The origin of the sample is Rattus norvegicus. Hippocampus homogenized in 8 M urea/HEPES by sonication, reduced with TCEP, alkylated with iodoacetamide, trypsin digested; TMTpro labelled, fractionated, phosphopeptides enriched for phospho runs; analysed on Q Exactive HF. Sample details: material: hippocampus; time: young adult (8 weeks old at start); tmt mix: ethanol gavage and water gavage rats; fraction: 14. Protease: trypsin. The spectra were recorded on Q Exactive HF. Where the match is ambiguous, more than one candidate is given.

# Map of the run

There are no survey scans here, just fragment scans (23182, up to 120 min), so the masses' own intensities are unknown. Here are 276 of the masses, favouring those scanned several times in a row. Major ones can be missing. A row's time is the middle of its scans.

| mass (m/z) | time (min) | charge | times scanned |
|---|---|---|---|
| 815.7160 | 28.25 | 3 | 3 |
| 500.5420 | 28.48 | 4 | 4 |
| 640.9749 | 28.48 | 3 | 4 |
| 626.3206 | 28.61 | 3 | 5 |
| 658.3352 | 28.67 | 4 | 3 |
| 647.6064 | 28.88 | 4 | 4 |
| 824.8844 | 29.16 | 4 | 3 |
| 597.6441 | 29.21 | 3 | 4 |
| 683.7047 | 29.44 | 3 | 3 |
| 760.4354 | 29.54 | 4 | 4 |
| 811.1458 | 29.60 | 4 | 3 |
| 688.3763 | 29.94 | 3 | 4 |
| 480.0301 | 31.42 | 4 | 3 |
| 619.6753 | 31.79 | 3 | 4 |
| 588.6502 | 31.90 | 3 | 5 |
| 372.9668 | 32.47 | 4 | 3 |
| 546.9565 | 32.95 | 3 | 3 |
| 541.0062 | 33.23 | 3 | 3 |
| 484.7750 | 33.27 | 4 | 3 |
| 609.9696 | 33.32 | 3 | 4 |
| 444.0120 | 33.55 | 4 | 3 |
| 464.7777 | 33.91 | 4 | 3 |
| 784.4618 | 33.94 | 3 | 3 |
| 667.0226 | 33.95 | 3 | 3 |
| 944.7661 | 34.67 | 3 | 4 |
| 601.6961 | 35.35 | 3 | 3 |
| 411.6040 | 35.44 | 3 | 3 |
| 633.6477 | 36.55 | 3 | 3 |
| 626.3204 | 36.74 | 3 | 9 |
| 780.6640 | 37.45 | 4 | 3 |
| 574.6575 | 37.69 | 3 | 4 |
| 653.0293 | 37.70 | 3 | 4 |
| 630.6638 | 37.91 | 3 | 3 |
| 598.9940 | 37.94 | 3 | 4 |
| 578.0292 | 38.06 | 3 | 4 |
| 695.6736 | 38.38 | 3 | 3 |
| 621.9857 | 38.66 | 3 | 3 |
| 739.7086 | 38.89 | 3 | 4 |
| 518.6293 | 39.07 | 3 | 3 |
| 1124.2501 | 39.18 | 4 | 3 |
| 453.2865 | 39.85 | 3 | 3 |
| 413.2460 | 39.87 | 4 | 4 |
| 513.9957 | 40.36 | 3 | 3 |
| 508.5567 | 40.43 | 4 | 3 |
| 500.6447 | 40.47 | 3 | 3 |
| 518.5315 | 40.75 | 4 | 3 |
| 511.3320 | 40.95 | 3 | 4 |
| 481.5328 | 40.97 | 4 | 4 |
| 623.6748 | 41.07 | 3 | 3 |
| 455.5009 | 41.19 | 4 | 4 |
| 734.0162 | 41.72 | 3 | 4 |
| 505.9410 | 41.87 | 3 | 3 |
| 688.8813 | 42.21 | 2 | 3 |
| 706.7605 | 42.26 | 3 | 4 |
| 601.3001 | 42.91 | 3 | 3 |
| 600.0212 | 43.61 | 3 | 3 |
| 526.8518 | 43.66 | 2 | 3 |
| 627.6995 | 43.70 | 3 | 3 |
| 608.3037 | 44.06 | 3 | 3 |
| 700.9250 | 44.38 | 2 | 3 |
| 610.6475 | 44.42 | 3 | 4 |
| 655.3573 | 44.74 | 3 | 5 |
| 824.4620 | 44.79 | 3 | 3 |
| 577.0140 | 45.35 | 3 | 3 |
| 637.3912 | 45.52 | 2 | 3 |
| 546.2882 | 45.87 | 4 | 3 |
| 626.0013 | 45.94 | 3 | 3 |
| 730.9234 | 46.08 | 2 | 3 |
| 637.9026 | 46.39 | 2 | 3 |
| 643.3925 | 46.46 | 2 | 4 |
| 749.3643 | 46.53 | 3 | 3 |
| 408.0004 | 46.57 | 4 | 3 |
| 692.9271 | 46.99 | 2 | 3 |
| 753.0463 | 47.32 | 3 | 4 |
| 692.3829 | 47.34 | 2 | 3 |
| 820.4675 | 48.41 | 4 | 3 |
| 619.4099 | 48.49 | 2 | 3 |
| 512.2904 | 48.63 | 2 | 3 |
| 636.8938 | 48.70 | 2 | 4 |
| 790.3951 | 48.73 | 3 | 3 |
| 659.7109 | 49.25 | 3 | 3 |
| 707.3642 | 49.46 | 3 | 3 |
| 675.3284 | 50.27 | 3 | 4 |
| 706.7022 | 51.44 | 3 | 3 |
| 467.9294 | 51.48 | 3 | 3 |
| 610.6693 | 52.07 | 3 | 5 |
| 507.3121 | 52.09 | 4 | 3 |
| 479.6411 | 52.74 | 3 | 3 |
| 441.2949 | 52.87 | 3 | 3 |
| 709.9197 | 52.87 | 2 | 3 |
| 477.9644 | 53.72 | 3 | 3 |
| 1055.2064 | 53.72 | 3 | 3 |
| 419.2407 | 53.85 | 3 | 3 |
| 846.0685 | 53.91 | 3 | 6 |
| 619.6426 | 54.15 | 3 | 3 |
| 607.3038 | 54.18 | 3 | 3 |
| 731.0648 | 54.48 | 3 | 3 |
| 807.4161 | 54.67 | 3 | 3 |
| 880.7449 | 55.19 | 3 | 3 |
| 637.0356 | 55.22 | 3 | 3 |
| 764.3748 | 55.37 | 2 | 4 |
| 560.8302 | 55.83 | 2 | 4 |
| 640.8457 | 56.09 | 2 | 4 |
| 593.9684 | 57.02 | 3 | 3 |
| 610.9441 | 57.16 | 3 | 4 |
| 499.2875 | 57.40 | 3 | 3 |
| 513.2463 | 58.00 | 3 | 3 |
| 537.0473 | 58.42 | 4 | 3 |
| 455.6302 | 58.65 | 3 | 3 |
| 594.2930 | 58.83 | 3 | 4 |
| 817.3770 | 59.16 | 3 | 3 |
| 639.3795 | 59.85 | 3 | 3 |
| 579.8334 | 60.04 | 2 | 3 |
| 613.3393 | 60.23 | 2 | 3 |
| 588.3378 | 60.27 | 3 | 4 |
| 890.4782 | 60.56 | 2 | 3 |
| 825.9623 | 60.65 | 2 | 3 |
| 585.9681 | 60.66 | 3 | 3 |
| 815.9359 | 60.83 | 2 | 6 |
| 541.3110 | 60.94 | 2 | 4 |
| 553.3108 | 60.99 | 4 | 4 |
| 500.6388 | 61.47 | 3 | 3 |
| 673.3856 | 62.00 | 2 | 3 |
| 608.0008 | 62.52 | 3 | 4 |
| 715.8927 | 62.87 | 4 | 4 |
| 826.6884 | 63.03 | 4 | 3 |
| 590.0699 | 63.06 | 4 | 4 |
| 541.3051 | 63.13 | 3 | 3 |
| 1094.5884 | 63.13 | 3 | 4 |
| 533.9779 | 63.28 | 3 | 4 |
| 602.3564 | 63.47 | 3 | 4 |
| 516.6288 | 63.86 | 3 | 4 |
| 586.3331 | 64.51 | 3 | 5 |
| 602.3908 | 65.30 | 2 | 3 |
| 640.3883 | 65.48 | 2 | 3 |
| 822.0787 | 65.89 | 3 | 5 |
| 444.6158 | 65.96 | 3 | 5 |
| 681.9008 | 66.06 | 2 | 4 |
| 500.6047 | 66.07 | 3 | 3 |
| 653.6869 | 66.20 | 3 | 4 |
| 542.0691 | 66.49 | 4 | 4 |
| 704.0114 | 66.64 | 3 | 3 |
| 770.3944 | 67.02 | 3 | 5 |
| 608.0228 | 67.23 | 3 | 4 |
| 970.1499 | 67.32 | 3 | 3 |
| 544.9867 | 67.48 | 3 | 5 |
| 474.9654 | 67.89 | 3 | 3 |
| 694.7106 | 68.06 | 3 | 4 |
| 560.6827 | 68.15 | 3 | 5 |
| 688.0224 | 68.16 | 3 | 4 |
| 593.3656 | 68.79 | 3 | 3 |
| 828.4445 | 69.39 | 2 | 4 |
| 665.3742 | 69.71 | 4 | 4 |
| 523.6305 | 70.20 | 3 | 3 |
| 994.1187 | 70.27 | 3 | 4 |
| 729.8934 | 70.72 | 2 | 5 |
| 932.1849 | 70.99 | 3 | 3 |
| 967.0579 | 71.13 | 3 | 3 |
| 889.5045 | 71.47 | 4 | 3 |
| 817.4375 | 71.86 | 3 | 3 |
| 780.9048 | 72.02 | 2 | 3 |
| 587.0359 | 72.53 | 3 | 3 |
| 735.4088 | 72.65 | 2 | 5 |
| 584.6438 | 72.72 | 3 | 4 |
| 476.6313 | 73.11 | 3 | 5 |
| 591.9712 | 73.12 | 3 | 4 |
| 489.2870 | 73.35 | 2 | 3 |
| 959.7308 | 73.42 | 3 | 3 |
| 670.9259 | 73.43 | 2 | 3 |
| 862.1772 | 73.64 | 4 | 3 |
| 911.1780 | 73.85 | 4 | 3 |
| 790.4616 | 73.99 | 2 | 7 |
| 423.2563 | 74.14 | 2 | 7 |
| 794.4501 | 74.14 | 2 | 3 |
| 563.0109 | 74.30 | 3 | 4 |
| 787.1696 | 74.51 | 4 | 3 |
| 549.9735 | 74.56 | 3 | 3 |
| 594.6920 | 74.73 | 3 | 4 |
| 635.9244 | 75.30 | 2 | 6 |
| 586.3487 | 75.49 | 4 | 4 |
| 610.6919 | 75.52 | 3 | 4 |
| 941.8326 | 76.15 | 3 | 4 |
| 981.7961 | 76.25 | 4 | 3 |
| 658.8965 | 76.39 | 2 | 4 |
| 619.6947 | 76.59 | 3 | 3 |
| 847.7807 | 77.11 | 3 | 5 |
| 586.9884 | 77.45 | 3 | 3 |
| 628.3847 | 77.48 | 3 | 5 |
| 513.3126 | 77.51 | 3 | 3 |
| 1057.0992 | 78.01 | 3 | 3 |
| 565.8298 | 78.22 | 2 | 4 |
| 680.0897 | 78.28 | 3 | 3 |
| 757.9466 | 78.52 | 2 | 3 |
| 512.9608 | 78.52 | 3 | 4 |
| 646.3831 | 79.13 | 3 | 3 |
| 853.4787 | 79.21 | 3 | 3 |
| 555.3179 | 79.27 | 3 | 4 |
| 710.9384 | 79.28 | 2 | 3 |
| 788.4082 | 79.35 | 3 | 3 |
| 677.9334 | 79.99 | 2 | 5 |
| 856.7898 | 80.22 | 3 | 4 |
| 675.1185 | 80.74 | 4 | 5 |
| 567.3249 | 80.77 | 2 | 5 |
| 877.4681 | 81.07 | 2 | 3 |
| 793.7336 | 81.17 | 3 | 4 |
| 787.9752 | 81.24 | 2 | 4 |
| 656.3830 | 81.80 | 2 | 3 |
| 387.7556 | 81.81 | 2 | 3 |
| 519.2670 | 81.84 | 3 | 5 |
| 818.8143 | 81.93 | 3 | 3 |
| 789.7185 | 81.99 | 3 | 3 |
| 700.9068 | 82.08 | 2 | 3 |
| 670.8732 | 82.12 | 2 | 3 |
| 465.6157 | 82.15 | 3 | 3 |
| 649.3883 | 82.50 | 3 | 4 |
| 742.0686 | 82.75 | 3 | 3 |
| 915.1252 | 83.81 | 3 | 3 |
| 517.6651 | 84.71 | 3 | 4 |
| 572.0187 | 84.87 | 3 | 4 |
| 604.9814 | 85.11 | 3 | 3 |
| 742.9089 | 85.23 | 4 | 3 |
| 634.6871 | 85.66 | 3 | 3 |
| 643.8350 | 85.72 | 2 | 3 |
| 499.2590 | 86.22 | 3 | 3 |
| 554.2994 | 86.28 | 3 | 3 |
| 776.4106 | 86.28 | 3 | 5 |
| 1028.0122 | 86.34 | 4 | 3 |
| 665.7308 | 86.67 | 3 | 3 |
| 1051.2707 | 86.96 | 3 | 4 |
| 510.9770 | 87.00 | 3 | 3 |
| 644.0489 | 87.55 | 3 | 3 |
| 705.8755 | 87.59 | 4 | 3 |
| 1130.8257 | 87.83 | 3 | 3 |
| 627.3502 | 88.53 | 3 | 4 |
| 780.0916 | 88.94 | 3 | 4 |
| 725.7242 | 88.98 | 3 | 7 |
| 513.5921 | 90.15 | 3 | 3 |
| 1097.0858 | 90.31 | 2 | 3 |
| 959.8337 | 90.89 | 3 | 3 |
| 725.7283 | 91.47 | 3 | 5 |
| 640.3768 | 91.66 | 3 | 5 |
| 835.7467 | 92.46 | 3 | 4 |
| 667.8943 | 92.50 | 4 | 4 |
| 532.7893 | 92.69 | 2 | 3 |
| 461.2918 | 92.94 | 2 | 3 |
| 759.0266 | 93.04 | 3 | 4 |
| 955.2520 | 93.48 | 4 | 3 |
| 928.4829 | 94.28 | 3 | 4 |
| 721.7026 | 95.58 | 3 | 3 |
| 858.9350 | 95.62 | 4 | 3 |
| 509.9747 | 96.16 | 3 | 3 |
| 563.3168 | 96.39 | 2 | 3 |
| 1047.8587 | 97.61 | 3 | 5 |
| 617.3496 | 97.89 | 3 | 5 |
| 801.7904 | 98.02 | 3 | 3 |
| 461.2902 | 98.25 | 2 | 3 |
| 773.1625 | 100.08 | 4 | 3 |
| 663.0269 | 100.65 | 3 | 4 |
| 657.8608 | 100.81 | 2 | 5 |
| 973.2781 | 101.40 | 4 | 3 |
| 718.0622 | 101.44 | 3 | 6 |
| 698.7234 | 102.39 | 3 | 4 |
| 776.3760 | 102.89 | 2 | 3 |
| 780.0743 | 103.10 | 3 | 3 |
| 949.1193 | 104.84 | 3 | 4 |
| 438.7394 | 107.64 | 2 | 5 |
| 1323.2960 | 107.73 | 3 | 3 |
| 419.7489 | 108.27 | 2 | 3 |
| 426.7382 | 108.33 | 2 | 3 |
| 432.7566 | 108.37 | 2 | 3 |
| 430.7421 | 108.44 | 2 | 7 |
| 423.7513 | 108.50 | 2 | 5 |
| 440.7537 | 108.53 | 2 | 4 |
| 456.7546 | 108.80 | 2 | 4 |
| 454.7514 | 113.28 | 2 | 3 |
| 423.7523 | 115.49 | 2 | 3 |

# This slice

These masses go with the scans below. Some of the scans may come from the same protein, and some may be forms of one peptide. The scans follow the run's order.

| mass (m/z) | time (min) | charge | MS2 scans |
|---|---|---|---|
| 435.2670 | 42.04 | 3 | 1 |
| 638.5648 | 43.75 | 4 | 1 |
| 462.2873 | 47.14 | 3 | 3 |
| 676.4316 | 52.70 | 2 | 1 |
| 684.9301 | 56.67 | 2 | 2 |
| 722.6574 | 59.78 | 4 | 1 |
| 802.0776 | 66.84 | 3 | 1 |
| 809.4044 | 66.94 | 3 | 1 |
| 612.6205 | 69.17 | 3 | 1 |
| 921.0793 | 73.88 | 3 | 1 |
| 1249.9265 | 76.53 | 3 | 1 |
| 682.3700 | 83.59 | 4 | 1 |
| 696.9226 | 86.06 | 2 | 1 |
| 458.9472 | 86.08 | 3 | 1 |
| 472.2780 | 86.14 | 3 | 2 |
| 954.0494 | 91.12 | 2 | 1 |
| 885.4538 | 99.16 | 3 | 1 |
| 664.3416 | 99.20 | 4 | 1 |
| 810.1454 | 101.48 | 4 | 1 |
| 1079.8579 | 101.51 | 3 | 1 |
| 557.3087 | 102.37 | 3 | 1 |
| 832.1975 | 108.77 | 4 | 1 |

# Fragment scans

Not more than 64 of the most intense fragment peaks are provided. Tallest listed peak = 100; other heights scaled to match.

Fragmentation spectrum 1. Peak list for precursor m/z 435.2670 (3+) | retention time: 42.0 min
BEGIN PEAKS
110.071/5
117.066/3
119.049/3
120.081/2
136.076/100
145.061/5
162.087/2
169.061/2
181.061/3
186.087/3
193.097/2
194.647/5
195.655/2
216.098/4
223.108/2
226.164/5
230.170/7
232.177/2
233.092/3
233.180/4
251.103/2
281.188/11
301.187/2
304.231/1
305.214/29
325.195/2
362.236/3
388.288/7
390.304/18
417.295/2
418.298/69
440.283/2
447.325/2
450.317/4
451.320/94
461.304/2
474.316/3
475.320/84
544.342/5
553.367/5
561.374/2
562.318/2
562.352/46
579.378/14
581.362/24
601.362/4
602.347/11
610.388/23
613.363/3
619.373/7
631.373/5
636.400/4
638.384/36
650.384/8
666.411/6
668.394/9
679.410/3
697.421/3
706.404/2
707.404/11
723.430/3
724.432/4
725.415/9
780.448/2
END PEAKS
Candidate: (tmtpro)-GLSSGFK(tmtpro)
How sure: 85%
Competing matches: something unlisted [15%]
Peak annotations: internal-SG-CO 117.066 | F immonium 120.081 | internal-SG 145.061 | y1^2+ 226.164 | tag ion 305.214 | b1 362.236 | a2 447.325 | y1 451.320 | b2 475.320 | b3-H2O 544.342 | b3 562.352 | y2-NH3 581.362 | b4-H2O 631.373 | y3-NH3 638.384 | b5 706.404 | y4-H2O 724.432 | y4-NH3 725.415

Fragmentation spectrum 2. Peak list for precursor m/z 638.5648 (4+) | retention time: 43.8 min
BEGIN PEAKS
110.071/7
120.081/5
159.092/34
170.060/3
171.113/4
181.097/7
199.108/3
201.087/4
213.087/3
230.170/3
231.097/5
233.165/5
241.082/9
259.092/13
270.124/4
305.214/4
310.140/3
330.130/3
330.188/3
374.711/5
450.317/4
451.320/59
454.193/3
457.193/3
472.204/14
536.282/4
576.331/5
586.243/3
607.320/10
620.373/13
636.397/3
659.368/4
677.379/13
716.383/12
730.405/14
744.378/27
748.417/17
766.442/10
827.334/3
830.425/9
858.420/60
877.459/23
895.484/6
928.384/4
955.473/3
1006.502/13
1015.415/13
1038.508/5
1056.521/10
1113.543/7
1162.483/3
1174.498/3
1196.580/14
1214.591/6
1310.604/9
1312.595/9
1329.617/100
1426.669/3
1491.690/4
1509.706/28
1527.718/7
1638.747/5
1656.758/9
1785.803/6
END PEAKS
Candidate: (tmtpro)-AC(cam)AHNPTGTDPTEEEWK(tmtpro)
How sure: 99%
Competing matches: none
Peak annotations: H immonium 110.071 | W immonium 159.092 | internal-PT-CO 171.113 | internal-PT-H2O 181.097 | internal-PT 199.108 | internal-DP 213.087 | internal-TE 231.097 | internal-EE-H2O 241.082 | internal-EE 259.092 | tag ion 305.214 | y1 451.320 | internal-PTEE 457.193 | internal-PTGTD 472.204 | b2 536.282 | b3 607.320 | y2-NH3 620.373 | a4 716.383 | b4 744.378 | y3 766.442 | a5 830.425 | b5 858.420 | y4 895.484 | b6 955.473 | b7-H2O 1038.508 | b7 1056.521 | b8 1113.543 | b9-H2O 1196.580 | b9 1214.591 | b10-NH3 1312.595 | b10 1329.617 | b11 1426.669 | b12-H2O 1509.706 | b12 1527.718 | b13-H2O 1638.747 | b13 1656.758 | b14 1785.803

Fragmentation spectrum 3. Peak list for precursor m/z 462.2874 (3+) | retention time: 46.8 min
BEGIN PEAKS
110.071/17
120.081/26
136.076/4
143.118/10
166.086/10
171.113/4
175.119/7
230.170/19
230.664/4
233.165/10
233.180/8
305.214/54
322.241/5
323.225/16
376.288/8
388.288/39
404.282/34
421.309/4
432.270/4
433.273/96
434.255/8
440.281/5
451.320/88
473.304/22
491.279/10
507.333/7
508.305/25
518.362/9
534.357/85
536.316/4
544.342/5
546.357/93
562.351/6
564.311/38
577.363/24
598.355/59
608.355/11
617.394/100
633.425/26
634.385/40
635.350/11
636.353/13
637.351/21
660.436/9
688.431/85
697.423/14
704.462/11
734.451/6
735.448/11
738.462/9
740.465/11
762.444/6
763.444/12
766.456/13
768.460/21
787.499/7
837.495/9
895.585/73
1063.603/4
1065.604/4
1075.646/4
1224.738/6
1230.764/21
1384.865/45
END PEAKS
Candidate: (tmtpro)-QIAAVM(ox)K(tmtpro)
How sure: 99%
Competing matches: none
Peak annotations: tag ion 305.214 | b1 433.273 | y1 451.320 | a2 518.362 | y2-CH4SO 534.357 | b2 546.357 | y2 598.355 | b3 617.394 | y3-CH4SO 633.425 | a4 660.436 | b4 688.431 | y3 697.423 | y4-CH4SO 704.462 | y4 768.460 | b5 787.499

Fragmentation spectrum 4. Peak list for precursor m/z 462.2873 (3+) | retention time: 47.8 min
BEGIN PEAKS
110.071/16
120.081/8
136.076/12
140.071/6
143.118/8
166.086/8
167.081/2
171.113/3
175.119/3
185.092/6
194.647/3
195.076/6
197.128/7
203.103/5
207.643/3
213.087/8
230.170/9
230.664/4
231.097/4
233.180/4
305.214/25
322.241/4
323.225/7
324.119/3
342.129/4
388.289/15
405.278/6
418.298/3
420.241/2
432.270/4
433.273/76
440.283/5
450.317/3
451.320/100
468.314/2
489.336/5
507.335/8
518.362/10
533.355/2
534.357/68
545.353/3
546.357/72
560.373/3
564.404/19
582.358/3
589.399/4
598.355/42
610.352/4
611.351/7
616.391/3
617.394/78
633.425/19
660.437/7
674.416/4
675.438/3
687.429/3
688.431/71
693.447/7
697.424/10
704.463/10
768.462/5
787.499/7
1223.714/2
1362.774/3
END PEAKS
The same precursor as scan 3. The peaks in common include that scan's b2, b3, b4, b5, y1, y2, y3 and y4.
Candidate: (tmtpro)-QIAAVM(ox)K(tmtpro)
How sure: 99%
Competing matches: none
Peak annotations: internal-AV-CO 143.118 | internal-AV 171.113 | tag ion 305.214 | a1 405.278 | b1 433.273 | y1 451.320 | a2 518.362 | y2-CH4SO 534.357 | b2 546.357 | a3 589.399 | y2 598.355 | b3 617.394 | y3-CH4SO 633.425 | a4 660.437 | b4 688.431 | y3 697.424 | y4-CH4SO 704.463 | y4 768.462 | b5 787.499

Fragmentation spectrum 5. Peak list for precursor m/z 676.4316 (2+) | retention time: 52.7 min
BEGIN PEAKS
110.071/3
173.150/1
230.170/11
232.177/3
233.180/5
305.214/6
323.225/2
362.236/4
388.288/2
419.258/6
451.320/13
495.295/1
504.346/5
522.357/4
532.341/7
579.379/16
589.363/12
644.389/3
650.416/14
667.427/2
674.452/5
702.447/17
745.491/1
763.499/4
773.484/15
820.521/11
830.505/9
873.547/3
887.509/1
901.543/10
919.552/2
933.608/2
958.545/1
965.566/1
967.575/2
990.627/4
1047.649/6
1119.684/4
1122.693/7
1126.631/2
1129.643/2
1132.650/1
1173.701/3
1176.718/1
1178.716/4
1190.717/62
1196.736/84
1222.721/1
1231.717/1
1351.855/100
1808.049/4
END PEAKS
Candidate: (tmtpro)-GGLGLAGAK(tmtpro)
How sure: 99%
Competing matches: none
Peak annotations: tag ion 305.214 | b1 362.236 | b2 419.258 | y1 451.320 | a3 504.346 | y2 522.357 | b3 532.341 | y3 579.379 | b4 589.363 | y4 650.416 | precursor-H2O^2+ 667.427 | a5 674.452 | b5 702.447 | a6 745.491 | y5 763.499 | b6 773.484 | y6 820.521 | b7 830.505 | a8 873.547 | b8 901.543 | y7 933.608 | y8 990.627 | precursor 1351.855

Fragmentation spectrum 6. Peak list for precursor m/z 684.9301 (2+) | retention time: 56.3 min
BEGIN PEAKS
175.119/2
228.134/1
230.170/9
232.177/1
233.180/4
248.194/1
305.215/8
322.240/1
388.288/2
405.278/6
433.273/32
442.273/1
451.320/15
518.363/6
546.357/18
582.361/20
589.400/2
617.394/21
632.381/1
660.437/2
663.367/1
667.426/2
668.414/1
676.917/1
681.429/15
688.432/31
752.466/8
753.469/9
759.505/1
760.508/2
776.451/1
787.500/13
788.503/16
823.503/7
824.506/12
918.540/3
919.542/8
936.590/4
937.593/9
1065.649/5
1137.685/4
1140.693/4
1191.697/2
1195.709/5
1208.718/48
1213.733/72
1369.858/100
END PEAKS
Relative to scan 4, the neutral mass is about 15.99 Da lighter. The peaks in common include that scan's b1, b2, b3, b4, b5 and y1. Shifted by that mass: that scan's y2 to 582.361, y3 to 681.429, y4 to 752.466.
Candidate: (tmtpro)-QIAAVMK(tmtpro)
How sure: 99%
Competing matches: none
Peak annotations: tag ion 305.215 | a1 405.278 | b1 433.273 | y1 451.320 | a2 518.363 | b2 546.357 | y2 582.361 | a3 589.400 | b3 617.394 | a4 660.437 | y3 681.429 | b4 688.432 | y4 752.466 | a5 759.505 | b5 787.500 | y5 823.503 | b6 918.540 | y6 936.590

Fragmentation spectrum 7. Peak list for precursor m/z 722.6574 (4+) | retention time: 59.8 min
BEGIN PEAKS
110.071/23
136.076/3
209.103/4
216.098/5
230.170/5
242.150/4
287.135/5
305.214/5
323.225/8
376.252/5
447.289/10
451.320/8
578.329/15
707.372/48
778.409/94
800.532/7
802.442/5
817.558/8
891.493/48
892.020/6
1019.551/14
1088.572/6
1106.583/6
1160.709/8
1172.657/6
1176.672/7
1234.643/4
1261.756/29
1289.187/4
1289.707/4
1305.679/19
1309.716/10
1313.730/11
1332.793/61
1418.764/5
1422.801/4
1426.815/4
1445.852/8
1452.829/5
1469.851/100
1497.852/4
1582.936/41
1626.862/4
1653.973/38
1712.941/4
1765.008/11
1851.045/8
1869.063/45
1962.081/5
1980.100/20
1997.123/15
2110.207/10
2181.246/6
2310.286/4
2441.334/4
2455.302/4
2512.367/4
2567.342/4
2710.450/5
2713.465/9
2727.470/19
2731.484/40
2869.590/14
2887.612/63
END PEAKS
Candidate: (tmtpro)-AAMEALQSQALHATSQQPLRK(tmtpro)
How sure: 99%
Competing matches: none
Peak annotations: H immonium 110.071 | internal-HA 209.103 | internal-QS 216.098 | internal-LQ 242.150 | internal-SQA 287.135 | tag ion 305.214 | b1 376.252 | b2 447.289 | y1 451.320 | b3 578.329 | b4 707.372 | b5 778.409 | y4-NH3 800.532 | y4 817.558 | b6 891.493 | b7 1019.551 | b8-H2O 1088.572 | b8 1106.583 | y7 1160.709 | b9 1234.643 | y8 1261.756 | b10 1305.679 | y9 1332.793 | b11 1418.764 | y10-NH3 1452.829 | y10 1469.851 | y11 1582.936 | b13 1626.862 | y12 1653.973 | y13-NH3 1765.008 | y14-H2O 1851.045 | y14 1869.063 | y15-NH3 1980.100 | y15 1997.123 | y16 2110.207 | y17 2181.246 | y18 2310.286 | y19 2441.334 | y20 2512.367 | precursor 2887.612

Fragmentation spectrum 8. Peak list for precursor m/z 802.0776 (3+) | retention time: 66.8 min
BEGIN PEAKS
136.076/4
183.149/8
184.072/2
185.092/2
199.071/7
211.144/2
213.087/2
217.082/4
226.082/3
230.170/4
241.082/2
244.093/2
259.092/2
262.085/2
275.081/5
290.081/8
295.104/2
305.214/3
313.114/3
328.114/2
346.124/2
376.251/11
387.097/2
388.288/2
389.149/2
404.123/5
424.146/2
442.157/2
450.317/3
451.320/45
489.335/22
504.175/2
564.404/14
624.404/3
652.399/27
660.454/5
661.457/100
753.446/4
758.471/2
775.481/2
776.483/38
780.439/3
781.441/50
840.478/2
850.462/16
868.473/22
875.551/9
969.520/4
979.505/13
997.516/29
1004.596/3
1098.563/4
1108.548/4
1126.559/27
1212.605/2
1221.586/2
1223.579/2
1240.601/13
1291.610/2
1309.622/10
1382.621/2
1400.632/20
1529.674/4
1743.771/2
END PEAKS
Candidate: (tmtpro)-ALYESEENC(cam)EVDPIK(tmtpro)
How sure: 99%
Competing matches: none
Peak annotations: Y immonium 136.076 | internal-PI-CO 183.149 | internal-DP-CO 185.092 | internal-ES-H2O 199.071 | internal-PI 211.144 | internal-DP 213.087 | internal-ES 217.082 | internal-EN-H2O 226.082 | internal-EE-H2O 241.082 | internal-EN 244.093 | internal-EE 259.092 | internal-C(cam)E-CO 262.085 | internal-NC(cam) 275.081 | internal-C(cam)E 290.081 | tag ion 305.214 | internal-ESE-H2O 328.114 | internal-ESE 346.124 | b1 376.251 | internal-C(cam)EV 389.149 | internal-ENC(cam) 404.123 | y1 451.320 | b2 489.335 | internal-C(cam)EVD 504.175 | y2 564.404 | a3 624.404 | b3 652.399 | y3 661.457 | a4 753.446 | y4-H2O 758.471 | y4 776.483 | b4 781.441 | a5 840.478 | b5-H2O 850.462 | b5 868.473 | y5 875.551 | a6 969.520 | b6-H2O 979.505 | b6 997.516 | y6 1004.596 | a7 1098.563 | b7-H2O 1108.548 | b7 1126.559 | a8 1212.605 | b8-NH3 1223.579 | b8 1240.601 | b9-H2O 1382.621 | b9 1400.632 | b10 1529.674 | b12 1743.771

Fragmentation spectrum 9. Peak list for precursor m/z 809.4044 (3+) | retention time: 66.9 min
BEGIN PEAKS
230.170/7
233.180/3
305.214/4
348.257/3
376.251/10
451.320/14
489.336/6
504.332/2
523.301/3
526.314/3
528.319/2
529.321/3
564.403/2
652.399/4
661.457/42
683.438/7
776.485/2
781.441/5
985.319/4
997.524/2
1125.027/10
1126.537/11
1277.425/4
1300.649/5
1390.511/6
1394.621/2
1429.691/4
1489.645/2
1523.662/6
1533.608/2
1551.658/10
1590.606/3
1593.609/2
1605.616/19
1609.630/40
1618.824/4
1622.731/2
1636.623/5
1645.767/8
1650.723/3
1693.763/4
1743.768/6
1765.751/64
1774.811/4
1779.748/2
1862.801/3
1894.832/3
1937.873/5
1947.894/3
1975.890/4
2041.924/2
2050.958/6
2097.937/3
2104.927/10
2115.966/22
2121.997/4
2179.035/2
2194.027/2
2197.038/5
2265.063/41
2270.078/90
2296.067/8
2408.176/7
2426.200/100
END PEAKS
Compared with scan 8, this peptide measures about 21.98 Da heavier. Shared peaks include that scan's b2, b3, b4, b6, y1, y2, y3 and y4. Shifted by that mass: scan 8's b10 to 1551.658, b12 to 1765.751.
Candidate: (tmtpro)-ALYESEENC(cam)EVDPIK(tmtpro), carrying a sodium ion in place of a proton (+21.982 Da) at an undetermined site
How sure: 90%
Competing matches: none
Peak annotations: tag ion 305.214 | a1 348.257 | b1 376.251 | y1 451.320 | b2 489.336 | y2 564.403 | b3 652.399 | y3 661.457 | y4 776.485 | b4 781.441 | b6 997.524 | y8 1300.649 | y9 1429.691 | a10 1523.662 | b10 1551.658 | a11 1622.731 | y11 1645.767 | b11 1650.723 | b12 1765.751 | y12 1774.811 | b13 1862.801 | y13 1937.873 | a14 1947.894 | b14 1975.890 | y14 2050.958 | precursor 2426.200

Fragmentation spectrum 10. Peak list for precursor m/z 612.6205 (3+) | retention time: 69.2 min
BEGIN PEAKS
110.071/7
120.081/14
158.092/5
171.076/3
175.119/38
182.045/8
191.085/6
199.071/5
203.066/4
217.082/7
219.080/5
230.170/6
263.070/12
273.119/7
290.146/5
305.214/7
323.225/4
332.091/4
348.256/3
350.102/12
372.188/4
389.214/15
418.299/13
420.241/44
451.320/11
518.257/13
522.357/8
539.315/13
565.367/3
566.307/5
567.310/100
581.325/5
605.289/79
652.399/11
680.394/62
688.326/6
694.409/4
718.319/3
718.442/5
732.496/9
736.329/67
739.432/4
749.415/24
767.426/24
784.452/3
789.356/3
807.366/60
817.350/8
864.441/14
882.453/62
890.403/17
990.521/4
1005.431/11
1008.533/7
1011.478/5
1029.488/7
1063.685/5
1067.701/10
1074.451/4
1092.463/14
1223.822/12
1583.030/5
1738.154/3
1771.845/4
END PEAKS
Candidate: (tmtpro)-DFLSDM(ox)AMSEVDR
How sure: 99%
Competing matches: none
Peak annotations: F immonium 120.081 | y1-NH3 158.092 | y1 175.119 | internal-M(ox)A-CO 191.085 | internal-SE-H2O 199.071 | internal-SD 203.066 | internal-SE 217.082 | internal-M(ox)A 219.080 | internal-DM(ox) 263.070 | y2-NH3 273.119 | y2 290.146 | tag ion 305.214 | internal-SDM(ox)-H2O 332.091 | internal-SDM(ox) 350.102 | y3-NH3 372.188 | y3 389.214 | b1 420.241 | y4 518.257 | a2 539.315 | b2 567.310 | y5 605.289 | a3 652.399 | b3 680.394 | y6-H2O 718.319 | y6 736.329 | a4 739.432 | b4-H2O 749.415 | b4 767.426 | y7-H2O 789.356 | y7 807.366 | b5-H2O 864.441 | b5 882.453 | y8-CH4SO 890.403 | y9-CH4SO 1005.431 | b6-H2O 1011.478 | b6 1029.488 | y10-CH4SO 1092.463

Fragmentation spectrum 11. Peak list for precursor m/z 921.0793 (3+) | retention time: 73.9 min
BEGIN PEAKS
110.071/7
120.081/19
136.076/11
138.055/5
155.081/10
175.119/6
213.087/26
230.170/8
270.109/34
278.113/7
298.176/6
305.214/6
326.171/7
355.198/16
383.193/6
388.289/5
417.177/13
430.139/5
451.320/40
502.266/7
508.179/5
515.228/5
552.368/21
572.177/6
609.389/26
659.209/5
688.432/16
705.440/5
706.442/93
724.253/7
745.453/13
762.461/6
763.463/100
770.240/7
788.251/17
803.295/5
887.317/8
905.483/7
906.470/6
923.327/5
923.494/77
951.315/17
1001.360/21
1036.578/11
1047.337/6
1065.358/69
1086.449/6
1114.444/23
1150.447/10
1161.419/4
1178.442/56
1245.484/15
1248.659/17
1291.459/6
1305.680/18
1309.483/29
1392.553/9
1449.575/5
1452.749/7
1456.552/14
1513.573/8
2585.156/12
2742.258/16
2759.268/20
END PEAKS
Candidate: DM(ox)HGDSEYNIMFGPDIC(cam)GPGTK(tmtpro)
How sure: 95%
Competing matches: none
Peak annotations: H immonium 110.071 | F immonium 120.081 | Y immonium 136.076 | internal-GP 155.081 | internal-PD 213.087 | internal-GPD 270.109 | internal-YN 278.113 | tag ion 305.214 | internal-PDI 326.171 | internal-GPDI 383.193 | internal-FGPD 417.177 | y1 451.320 | b5-CH4SO 508.179 | y2 552.368 | b5 572.177 | y3 609.389 | b6 659.209 | y4-H2O 688.432 | y4 706.442 | b7-CH4SO 724.253 | y5-H2O 745.453 | y5 763.463 | b7-H2O 770.240 | b7 788.251 | b8-CH4SO 887.317 | y6-H2O 905.483 | y6-NH3 906.470 | y6 923.494 | b8 951.315 | b9-CH4SO 1001.360 | y7 1036.578 | b9 1065.358 | b10-CH4SO 1114.444 | a10 1150.447 | b10-NH3 1161.419 | b10 1178.442 | b11-CH4SO 1245.484 | y9 1248.659 | y10 1305.680 | b11 1309.483 | b12-CH4SO 1392.553 | b13-CH4SO 1449.575 | y11 1452.749 | b12 1456.552 | b13 1513.573

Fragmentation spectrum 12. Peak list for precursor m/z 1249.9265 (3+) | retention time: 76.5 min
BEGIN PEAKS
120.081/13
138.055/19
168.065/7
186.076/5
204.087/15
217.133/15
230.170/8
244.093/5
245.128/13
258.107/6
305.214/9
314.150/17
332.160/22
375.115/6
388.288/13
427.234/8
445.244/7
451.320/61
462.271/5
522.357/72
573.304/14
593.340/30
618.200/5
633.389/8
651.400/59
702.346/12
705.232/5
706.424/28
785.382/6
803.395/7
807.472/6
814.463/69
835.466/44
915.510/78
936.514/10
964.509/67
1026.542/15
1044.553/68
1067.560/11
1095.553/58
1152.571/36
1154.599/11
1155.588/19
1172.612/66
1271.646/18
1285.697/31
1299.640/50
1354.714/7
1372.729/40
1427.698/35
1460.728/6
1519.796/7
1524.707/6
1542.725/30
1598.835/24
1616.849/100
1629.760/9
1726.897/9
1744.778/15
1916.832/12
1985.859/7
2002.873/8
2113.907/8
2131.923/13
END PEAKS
Candidate: C(cam)K(tmtpro)LEEMGFQDSDGDSQPFSLQETYEAK(tmtpro)
How sure: 95%
Competing matches: K(tmtpro)C(cam)LEEMGFQDSDGDSQPFSLQETYEAK(tmtpro) [5%]
Peak annotations (first sequence): F immonium 120.081 | internal-PF-CO 217.133 | internal-QD 244.093 | internal-PF 245.128 | internal-QE 258.107 | tag ion 305.214 | internal-PFS-H2O 314.150 | internal-PFS 332.160 | internal-DSDG 375.115 | internal-PFSL 445.244 | y1 451.320 | y2 522.357 | internal-PFSLQ 573.304 | b2 593.340 | y3-H2O 633.389 | y3 651.400 | internal-PFSLQE 702.346 | b3 706.424 | a4 807.472 | y4 814.463 | b4 835.466 | y5 915.510 | a5 936.514 | b5 964.509 | y6-H2O 1026.542 | y6 1044.553 | a6 1067.560 | b6 1095.553 | b7 1152.571 | y7-H2O 1154.599 | y7-NH3 1155.588 | y7 1172.612 | a8 1271.646 | y8 1285.697 | b8 1299.640 | y9-H2O 1354.714 | y9 1372.729 | b9 1427.698 | y10 1519.796 | b10-H2O 1524.707 | b10 1542.725 | y11-H2O 1598.835 | y11 1616.849 | b11 1629.760 | y12-H2O 1726.897 | b12 1744.778 | b14 1916.832 | b15-H2O 1985.859 | b16-H2O 2113.907 | b16 2131.923

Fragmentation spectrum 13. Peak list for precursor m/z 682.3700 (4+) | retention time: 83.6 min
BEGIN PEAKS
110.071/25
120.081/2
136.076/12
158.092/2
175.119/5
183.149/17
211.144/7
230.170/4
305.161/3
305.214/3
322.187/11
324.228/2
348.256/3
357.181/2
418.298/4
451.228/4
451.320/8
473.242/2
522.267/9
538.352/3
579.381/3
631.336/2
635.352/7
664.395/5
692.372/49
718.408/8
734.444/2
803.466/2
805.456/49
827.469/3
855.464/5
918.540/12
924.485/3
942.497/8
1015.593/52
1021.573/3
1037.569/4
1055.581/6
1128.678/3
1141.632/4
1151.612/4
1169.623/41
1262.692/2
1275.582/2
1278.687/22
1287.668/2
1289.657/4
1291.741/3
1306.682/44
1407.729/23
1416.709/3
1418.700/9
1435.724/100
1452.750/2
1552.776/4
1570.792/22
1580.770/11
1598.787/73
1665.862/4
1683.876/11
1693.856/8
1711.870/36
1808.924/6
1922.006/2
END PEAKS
Candidate: (tmtpro)-IANDHSLNHEYLPILGLAEFR
How sure: 99%
Competing matches: none
Peak annotations: H immonium 110.071 | F immonium 120.081 | Y immonium 136.076 | y1-NH3 158.092 | y1 175.119 | internal-LP-CO 183.149 | internal-LP 211.144 | y2-NH3 305.161 | tag ion 305.214 | y2 322.187 | internal-LPI 324.228 | b1 418.298 | y3 451.228 | y4 522.267 | y5 635.352 | y6 692.372 | b4 718.408 | y7 805.456 | a5 827.469 | b5 855.464 | y8 918.540 | b6-H2O 924.485 | b6 942.497 | y9 1015.593 | b7-H2O 1037.569 | b7 1055.581 | y10 1128.678 | a8 1141.632 | b8-H2O 1151.612 | b8 1169.623 | a9 1278.687 | b9-NH3 1289.657 | y11 1291.741 | b9 1306.682 | a10 1407.729 | b10-NH3 1418.700 | b10 1435.724 | a11 1570.792 | b11-H2O 1580.770 | b11 1598.787 | a12 1683.876 | b12-H2O 1693.856 | b12 1711.870 | b13 1808.924 | b14 1922.006

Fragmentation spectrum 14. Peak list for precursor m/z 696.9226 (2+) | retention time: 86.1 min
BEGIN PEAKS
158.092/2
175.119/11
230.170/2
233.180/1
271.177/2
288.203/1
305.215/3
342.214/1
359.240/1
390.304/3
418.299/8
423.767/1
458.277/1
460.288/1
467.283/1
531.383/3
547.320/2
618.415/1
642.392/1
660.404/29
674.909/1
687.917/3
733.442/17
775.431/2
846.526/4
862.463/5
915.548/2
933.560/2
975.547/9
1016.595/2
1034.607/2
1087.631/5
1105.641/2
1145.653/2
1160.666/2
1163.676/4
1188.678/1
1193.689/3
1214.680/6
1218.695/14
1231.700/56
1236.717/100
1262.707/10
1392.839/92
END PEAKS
Candidate: (tmtpro)-LLSDISTALR
How sure: 99%
Competing matches: none
Peak annotations: y1-NH3 158.092 | y1 175.119 | y2-NH3 271.177 | y2 288.203 | tag ion 305.215 | y3-NH3 342.214 | y3 359.240 | a1 390.304 | b1 418.299 | y4 460.288 | b2 531.383 | y5 547.320 | b3 618.415 | y6-H2O 642.392 | y6 660.404 | precursor-H2O^2+ 687.917 | b4 733.442 | y7 775.431 | b5 846.526 | y8 862.463 | b6-H2O 915.548 | b6 933.560 | y9 975.547 | b7-H2O 1016.595 | b7 1034.607 | b8-H2O 1087.631 | b8 1105.641 | precursor 1392.839

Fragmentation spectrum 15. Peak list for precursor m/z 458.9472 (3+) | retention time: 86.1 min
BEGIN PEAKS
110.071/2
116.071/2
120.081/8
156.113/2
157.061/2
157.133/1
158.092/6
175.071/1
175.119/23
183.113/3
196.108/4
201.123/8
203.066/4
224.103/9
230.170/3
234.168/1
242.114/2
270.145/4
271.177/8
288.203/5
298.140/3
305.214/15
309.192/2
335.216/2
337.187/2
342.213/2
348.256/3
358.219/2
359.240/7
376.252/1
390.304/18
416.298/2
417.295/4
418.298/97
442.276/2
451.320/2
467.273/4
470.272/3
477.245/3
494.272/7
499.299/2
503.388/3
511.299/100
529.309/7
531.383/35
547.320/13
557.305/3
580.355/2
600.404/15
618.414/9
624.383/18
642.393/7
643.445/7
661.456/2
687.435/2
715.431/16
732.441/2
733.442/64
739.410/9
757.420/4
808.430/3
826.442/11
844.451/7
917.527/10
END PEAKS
Against scan 14, this peptide measures about 18.01 Da lighter. The peaks in common include that scan's b1, b2, b3, b4, y1, y2 and y3. Moved by the same mass: scan 14's y4 to 442.276, y5 to 529.309, y6 to 642.393, y7 to 757.420, y8 to 844.451.
Candidate: (tmtpro)-LLSDIST(-h2o)ALR
How sure: 70%
Competing matches: (tmtpro)-LLSDIS(-h2o)TALR [10%]; something unlisted [20%]
Peak annotations (first sequence): y1-NH3 158.092 | internal-SD-CO 175.071 | y1 175.119 | internal-LS-H2O 183.113 | internal-LS 201.123 | internal-SD 203.066 | internal-ST(-h2o)A-H2O 224.103 | internal-ST(-h2o)A 242.114 | y2-NH3 271.177 | y2 288.203 | tag ion 305.214 | y3-NH3 342.213 | y3 359.240 | a1 390.304 | b1 418.298 | y4 442.276 | a2 503.388 | y5-H2O 511.299 | y5 529.309 | b2 531.383 | b3-H2O 600.404 | b3 618.414 | y6-H2O 624.383 | y6 642.393 | b4-H2O 715.431 | b4 733.442 | y7-H2O 739.410 | y7 757.420 | y8-H2O 826.442 | y8 844.451

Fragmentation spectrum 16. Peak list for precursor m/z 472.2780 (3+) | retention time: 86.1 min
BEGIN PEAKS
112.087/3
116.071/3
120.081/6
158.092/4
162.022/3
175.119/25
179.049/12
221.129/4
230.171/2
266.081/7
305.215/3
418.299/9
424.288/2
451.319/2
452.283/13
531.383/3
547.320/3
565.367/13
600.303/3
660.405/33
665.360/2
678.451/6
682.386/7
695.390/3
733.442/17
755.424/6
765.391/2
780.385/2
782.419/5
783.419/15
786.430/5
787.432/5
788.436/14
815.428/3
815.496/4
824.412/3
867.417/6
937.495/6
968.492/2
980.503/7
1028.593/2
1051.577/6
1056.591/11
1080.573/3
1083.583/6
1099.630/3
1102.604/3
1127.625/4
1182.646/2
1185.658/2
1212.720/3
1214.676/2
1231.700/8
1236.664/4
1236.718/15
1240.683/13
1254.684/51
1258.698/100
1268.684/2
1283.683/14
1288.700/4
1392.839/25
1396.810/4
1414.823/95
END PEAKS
Compared with scan 14, the neutral mass is about 21.98 Da heavier. Shared peaks include that scan's b1, b2, y1, y5 and y6. Moved by the same mass: scan 14's b4 to 755.424, b7 to 1056.591, b8 to 1127.625.
Candidate: (tmtpro)-LLSDISTALR plus a sodium ion in place of a proton (+21.982 Da), site not determined
How sure: 90%
Competing matches: none
Peak annotations: R-NH3 immonium 112.087 | y1-NH3 158.092 | y1 175.119 | tag ion 305.215 | b1 418.299 | b2 531.383 | y5 547.320 | y6 660.405 | b4 755.424 | y7-NH3 780.385 | y8-NH3 867.417 | y9-NH3 980.503 | a7 1028.593 | b7 1056.591 | a8 1099.630 | b8 1127.625 | precursor 1414.823

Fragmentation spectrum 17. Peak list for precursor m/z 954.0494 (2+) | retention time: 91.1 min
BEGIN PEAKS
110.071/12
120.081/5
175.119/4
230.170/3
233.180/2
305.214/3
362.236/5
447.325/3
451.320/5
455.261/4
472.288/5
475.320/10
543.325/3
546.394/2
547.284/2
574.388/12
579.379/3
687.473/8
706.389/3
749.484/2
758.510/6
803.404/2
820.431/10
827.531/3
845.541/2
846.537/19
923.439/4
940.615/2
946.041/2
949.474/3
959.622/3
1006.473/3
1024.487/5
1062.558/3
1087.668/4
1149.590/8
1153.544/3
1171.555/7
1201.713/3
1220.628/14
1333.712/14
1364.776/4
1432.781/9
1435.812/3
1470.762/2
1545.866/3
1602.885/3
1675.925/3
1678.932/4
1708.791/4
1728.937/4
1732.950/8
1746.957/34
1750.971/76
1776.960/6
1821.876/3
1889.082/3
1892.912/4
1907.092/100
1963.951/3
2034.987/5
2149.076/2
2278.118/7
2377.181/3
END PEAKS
Candidate: (tmtpro)-GLVIASLENYAPLSR
How sure: 99%
Competing matches: none
Peak annotations: y1 175.119 | tag ion 305.214 | b1 362.236 | a2 447.325 | y4-NH3 455.261 | y4 472.288 | b2 475.320 | y5 543.325 | a3 546.394 | b3 574.388 | b4 687.473 | y6 706.389 | b5 758.510 | y7-NH3 803.404 | y7 820.431 | b6-H2O 827.531 | b6 845.541 | b7-H2O 940.615 | y8 949.474 | y9 1062.558 | b8 1087.668 | y10 1149.590 | b9 1201.713 | y11 1220.628 | y12 1333.712 | b10 1364.776 | y13 1432.781 | b11 1435.812 | y14 1545.866 | precursor 1907.092

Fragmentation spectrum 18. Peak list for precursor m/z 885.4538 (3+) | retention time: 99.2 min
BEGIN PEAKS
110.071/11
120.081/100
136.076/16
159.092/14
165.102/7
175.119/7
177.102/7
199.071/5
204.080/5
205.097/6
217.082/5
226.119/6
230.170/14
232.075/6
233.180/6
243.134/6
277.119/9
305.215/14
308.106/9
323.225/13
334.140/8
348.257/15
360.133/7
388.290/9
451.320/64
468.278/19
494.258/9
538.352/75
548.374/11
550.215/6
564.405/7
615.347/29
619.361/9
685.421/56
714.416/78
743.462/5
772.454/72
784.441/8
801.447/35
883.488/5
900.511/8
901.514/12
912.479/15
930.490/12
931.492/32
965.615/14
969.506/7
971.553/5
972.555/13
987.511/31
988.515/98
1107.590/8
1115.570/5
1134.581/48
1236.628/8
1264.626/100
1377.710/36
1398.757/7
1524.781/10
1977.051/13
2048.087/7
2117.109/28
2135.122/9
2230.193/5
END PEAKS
Candidate: (tmtpro)-YFVSEGFELFC(cam)AQSFSK(tmtpro)
How sure: 99%
Competing matches: none
Peak annotations: F immonium 120.081 | Y immonium 136.076 | internal-GF-CO 177.102 | internal-SE-H2O 199.071 | internal-C(cam)A-CO 204.080 | internal-GF 205.097 | internal-SE 217.082 | internal-C(cam)A 232.075 | internal-EL 243.134 | internal-FE 277.119 | tag ion 305.215 | internal-FC(cam) 308.106 | internal-EGF 334.140 | internal-C(cam)AQ 360.133 | y1 451.320 | b1 468.278 | y2 538.352 | b2 615.347 | y3 685.421 | b3 714.416 | y4 772.454 | b4 801.447 | y5-NH3 883.488 | y5 900.511 | b5-H2O 912.479 | b5 930.490 | b6-H2O 969.506 | y6 971.553 | b6 987.511 | b7 1134.581

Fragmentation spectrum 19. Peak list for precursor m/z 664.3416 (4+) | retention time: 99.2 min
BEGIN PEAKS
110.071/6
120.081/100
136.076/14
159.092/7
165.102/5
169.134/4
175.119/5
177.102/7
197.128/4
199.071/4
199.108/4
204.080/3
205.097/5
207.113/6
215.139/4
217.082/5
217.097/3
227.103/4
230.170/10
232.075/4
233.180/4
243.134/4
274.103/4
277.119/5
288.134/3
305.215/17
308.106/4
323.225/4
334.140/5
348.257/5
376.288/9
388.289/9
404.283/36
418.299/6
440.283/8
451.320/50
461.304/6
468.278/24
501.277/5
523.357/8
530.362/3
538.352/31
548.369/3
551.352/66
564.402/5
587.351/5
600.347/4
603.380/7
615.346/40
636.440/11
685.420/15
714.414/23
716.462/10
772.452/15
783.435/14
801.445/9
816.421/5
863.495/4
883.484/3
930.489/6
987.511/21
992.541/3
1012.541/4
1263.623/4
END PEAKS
The same neutral mass as scan 18, at another charge and at about the same time. The peaks in common include that scan's b3, b4, b5, b6, y1, y2, y3 and y4.
Candidate: (tmtpro)-YFVSEGFELFC(cam)AQSFSK(tmtpro)
How sure: 99%
Competing matches: none
Peak annotations: F immonium 120.081 | Y immonium 136.076 | internal-GF-CO 177.102 | internal-SE-H2O 199.071 | internal-C(cam)A-CO 204.080 | internal-GF 205.097 | internal-EL-CO 215.139 | internal-SE 217.082 | internal-C(cam)A 232.075 | internal-EL 243.134 | internal-SEG 274.103 | internal-FE 277.119 | tag ion 305.215 | internal-FC(cam) 308.106 | internal-EGF 334.140 | a1 440.283 | y1 451.320 | b1 468.278 | y2 538.352 | a2 587.351 | b2 615.346 | y3 685.420 | b3 714.414 | y4 772.452 | b4-H2O 783.435 | b4 801.445 | y5-NH3 883.484 | b5 930.489 | b6 987.511 | b8 1263.623

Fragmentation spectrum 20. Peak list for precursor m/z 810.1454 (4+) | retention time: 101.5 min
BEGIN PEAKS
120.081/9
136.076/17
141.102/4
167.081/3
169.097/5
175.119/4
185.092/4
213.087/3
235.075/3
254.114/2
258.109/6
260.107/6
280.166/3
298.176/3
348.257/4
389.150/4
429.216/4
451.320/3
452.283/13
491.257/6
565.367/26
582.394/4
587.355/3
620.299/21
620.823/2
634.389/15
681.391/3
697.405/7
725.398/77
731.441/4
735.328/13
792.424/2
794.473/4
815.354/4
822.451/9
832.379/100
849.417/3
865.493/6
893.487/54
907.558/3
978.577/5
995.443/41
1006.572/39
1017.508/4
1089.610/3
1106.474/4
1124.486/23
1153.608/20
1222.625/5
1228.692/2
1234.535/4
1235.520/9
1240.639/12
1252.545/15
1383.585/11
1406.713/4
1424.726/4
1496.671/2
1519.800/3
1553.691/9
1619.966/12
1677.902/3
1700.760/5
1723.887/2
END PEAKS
Candidate: (tmtpro)-FLC(cam)PAIM(ox)SPSLFGLMQEYPDEQTSR
How sure: 99%
Competing matches: none
Peak annotations: F immonium 120.081 | Y immonium 136.076 | internal-PA-CO 141.102 | internal-SP-H2O 167.081 | internal-PA 169.097 | y1 175.119 | internal-SP 185.092 | internal-PD 213.087 | internal-M(ox)S 235.075 | internal-QE 258.109 | internal-MQ 260.107 | internal-PSL-H2O 280.166 | internal-PSL 298.176 | internal-MQE 389.150 | internal-PAIM(ox) 429.216 | b1 452.283 | y4 491.257 | b2 565.367 | y5 620.299 | a3 697.405 | b3 725.398 | y6 735.328 | y7-NH3 815.354 | b4 822.451 | y7 832.379 | a5 865.493 | b5 893.487 | a6 978.577 | y8 995.443 | b6 1006.572 | b7-CH4SO 1089.610 | y9-H2O 1106.474 | y9 1124.486 | b7 1153.608 | b8-H2O 1222.625 | y10-H2O 1234.535 | y10-NH3 1235.520 | b8 1240.639 | y10 1252.545 | y11 1383.585 | b10-H2O 1406.713 | b10 1424.726 | y12 1496.671 | b11-H2O 1519.800 | y13 1553.691 | b13-CH4SO 1677.902 | y14 1700.760 | b13-H2O 1723.887

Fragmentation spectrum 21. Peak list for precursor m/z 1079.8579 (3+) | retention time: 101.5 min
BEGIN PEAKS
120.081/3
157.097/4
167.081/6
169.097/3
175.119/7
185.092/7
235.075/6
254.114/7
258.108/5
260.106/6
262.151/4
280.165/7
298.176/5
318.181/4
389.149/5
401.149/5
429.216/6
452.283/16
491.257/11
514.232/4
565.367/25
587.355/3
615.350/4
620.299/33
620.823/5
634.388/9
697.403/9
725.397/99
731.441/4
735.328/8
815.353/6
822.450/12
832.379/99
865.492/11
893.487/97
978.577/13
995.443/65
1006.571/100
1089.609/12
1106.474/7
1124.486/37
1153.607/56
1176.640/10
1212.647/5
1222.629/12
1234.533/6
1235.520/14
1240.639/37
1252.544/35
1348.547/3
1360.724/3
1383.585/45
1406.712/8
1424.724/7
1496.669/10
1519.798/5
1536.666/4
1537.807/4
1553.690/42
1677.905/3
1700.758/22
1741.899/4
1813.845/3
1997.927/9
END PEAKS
Same neutral mass as scan 20, in a different charge state and at about the same time. Recurring here: scan 20's y7, y8, y9, y10, y11, y12, y13 and y14.
Candidate: (tmtpro)-FLC(cam)PAIM(ox)SPSLFGLMQEYPDEQTSR
How sure: 99%
Competing matches: none
Peak annotations: F immonium 120.081 | internal-SP-CO 157.097 | internal-SP-H2O 167.081 | internal-PA 169.097 | y1 175.119 | internal-SP 185.092 | internal-M(ox)S 235.075 | internal-QE 258.108 | internal-MQ 260.106 | y2 262.151 | internal-PSL-H2O 280.165 | internal-PSL 298.176 | internal-LFG 318.181 | internal-MQE 389.149 | internal-PAIM(ox) 429.216 | b1 452.283 | y4 491.257 | b2 565.367 | internal-PSLFGL 615.350 | y5 620.299 | a3 697.403 | b3 725.397 | y6 735.328 | y7-NH3 815.353 | b4 822.450 | y7 832.379 | a5 865.492 | b5 893.487 | a6 978.577 | y8 995.443 | b6 1006.571 | b7-CH4SO 1089.609 | y9-H2O 1106.474 | y9 1124.486 | b7 1153.607 | b8-CH4SO 1176.640 | a8 1212.647 | b8-H2O 1222.629 | y10-H2O 1234.533 | y10-NH3 1235.520 | b8 1240.639 | y10 1252.544 | b10-CH4SO 1360.724 | y11 1383.585 | b10-H2O 1406.712 | b10 1424.724 | y12 1496.669 | b11-H2O 1519.798 | y13-NH3 1536.666 | b11 1537.807 | y13 1553.690 | b13-CH4SO 1677.905 | y14 1700.758 | b13 1741.899 | y15 1813.845 | y17 1997.927

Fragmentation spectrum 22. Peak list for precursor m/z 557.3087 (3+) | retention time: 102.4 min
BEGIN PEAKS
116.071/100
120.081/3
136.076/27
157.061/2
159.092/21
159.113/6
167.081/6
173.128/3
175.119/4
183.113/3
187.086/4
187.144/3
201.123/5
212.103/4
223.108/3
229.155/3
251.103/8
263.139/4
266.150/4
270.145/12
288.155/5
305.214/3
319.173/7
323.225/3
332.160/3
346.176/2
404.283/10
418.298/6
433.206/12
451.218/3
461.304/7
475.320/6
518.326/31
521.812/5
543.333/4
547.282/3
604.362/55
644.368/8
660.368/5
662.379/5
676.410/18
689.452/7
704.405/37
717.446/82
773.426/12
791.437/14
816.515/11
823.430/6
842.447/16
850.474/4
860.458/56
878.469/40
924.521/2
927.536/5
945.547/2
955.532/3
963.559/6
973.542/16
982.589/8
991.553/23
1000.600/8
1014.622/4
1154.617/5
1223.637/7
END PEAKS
Candidate: (tmtpro)-VGGWSSIYSVTIP
How sure: 99%
Competing matches: none
Peak annotations: y1 116.071 | Y immonium 136.076 | W immonium 159.092 | internal-SI-CO 173.128 | internal-SI-H2O 183.113 | internal-SI 201.123 | internal-YS-CO 223.108 | y2 229.155 | internal-YS 251.103 | internal-SSI-H2O 270.145 | internal-SSI 288.155 | tag ion 305.214 | b1 404.283 | internal-SSIY 451.218 | b2 461.304 | b3 518.326 | a4 676.410 | b4 704.405 | b5-H2O 773.426 | b5 791.437 | a6 850.474 | b6-H2O 860.458 | b6 878.469 | a7 963.559 | b7-H2O 973.542 | b7 991.553 | b8 1154.617 | b9-H2O 1223.637

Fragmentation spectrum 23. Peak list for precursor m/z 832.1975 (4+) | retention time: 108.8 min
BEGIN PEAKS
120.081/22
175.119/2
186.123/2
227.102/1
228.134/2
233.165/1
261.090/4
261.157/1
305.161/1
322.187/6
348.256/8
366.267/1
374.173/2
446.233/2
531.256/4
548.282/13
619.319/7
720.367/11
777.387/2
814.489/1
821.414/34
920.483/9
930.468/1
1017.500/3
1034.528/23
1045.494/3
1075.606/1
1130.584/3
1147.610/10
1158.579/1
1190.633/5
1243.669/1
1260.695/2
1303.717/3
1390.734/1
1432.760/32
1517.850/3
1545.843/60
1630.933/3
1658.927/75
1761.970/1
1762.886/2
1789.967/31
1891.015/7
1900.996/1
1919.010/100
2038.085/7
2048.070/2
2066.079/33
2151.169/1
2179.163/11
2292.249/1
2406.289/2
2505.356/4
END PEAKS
Candidate: (tmtpro)-TVEGIRDDIEILMEFLLNVTTAPEFR
How sure: 99%
Competing matches: none
Peak annotations: F immonium 120.081 | y1 175.119 | internal-PE 227.102 | internal-LN 228.134 | internal-FL-CO 233.165 | internal-ME 261.090 | internal-FL 261.157 | y2-NH3 305.161 | y2 322.187 | internal-LME 374.173 | y4-NH3 531.256 | y4 548.282 | y5 619.319 | y6 720.367 | y7 821.414 | y8 920.483 | y9-NH3 1017.500 | y9 1034.528 | b7 1075.606 | y10-NH3 1130.584 | y10 1147.610 | b8 1190.633 | y11-NH3 1243.669 | y11 1260.695 | b9 1303.717 | y12-NH3 1390.734 | b10 1432.760 | a11 1517.850 | b11 1545.843 | a12 1630.933 | b12 1658.927 | a13 1761.970 | b13 1789.967 | a14 1891.015 | b14-H2O 1900.996 | b14 1919.010 | a15 2038.085 | b15-H2O 2048.070 | b15 2066.079 | a16 2151.169 | b16 2179.163 | b17 2292.249 | b18 2406.289 | b19 2505.356

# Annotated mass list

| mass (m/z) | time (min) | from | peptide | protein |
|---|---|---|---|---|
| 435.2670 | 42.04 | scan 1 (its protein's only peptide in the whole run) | (tmtpro)-GLSSGFK(tmtpro) | Irf2bpl (rests on one peptide) |
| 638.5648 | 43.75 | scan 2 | (tmtpro)-AC(cam)AHNPTGTDPTEEEWK(tmtpro) | Got1 |
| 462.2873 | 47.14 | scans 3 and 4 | (tmtpro)-QIAAVM(ox)K(tmtpro) | Got1 |
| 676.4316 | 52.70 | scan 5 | (tmtpro)-GGLGLAGAK(tmtpro) | Uqcrc2 |
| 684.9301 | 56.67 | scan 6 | (tmtpro)-QIAAVMK(tmtpro) | Got1 |
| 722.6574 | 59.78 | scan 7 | (tmtpro)-AAMEALQSQALHATSQQPLRK(tmtpro) | Septin8 |
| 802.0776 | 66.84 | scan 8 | (tmtpro)-ALYESEENC(cam)EVDPIK(tmtpro) | Syngap1 |
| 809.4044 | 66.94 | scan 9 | (tmtpro)-ALYESEENC(cam)EVDPIK(tmtpro) with a sodium ion in place of a proton (+21.982 Da) (unlocalised) | Syngap1 |
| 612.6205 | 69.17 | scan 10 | (tmtpro)-DFLSDM(ox)AMSEVDR | Syngap1 |
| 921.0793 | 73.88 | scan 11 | DM(ox)HGDSEYNIMFGPDIC(cam)GPGTK(tmtpro) | Calr |
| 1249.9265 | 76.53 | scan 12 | C(cam)K(tmtpro)LEEMGFQDSDGDSQPFSLQETYEAK(tmtpro) | Septin8 |
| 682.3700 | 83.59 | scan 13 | (tmtpro)-IANDHSLNHEYLPILGLAEFR | Got1 |
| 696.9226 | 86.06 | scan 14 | (tmtpro)-LLSDISTALR | Syngap1 |
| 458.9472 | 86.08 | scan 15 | (tmtpro)-LLSDIST(-h2o)ALR (uncertain) | Syngap1, if the peptide is right |
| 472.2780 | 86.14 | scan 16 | (tmtpro)-LLSDISTALR with a sodium ion in place of a proton (+21.982 Da) (unlocalised) | Syngap1 |
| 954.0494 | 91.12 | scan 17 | (tmtpro)-GLVIASLENYAPLSR | Uqcrc2 |
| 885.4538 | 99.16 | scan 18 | (tmtpro)-YFVSEGFELFC(cam)AQSFSK(tmtpro) | Got1 |
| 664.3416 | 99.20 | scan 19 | (tmtpro)-YFVSEGFELFC(cam)AQSFSK(tmtpro) | Got1 |
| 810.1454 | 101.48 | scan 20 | (tmtpro)-FLC(cam)PAIM(ox)SPSLFGLMQEYPDEQTSR | Syngap1 |
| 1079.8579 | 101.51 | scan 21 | (tmtpro)-FLC(cam)PAIM(ox)SPSLFGLMQEYPDEQTSR | Syngap1 |
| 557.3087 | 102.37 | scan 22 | (tmtpro)-VGGWSSIYSVTIP | Septin8 |
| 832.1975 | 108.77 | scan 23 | (tmtpro)-TVEGIRDDIEILMEFLLNVTTAPEFR | Uqcrc2 |

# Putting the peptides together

- Scans 2, 3, 4, 6, 13, 18 and 19: 4 peptides of Aspartate aminotransferase, cytoplasmic (Got1, P13221). These scans cover residues 61-81, 191-214 and 243-259 of its 413 residues.
- Scans 5, 17 and 23: 3 peptides of Cytochrome b-c1 complex subunit 2, mitochondrial (Uqcrc2, P32551). These scans cover residues 45-59, 121-146 and 241-249 of its 452 residues.
- Scans 7, 12 and 22: 3 peptides of Septin-8 (Septin8, B0BNF1). These scans cover residues 303-329, 403-423 and 430-442 of its 442 residues.
- Scans 8, 9, 10, 14, 16, 20 and 21: 4 peptides of Ras/Rap GTPase-activating protein SynGAP (Syngap1, Q9QUH6). These scans cover residues 463-475, 516-530, 597-621 and 717-726 of its 1308 residues. Scan 15 may belong here too.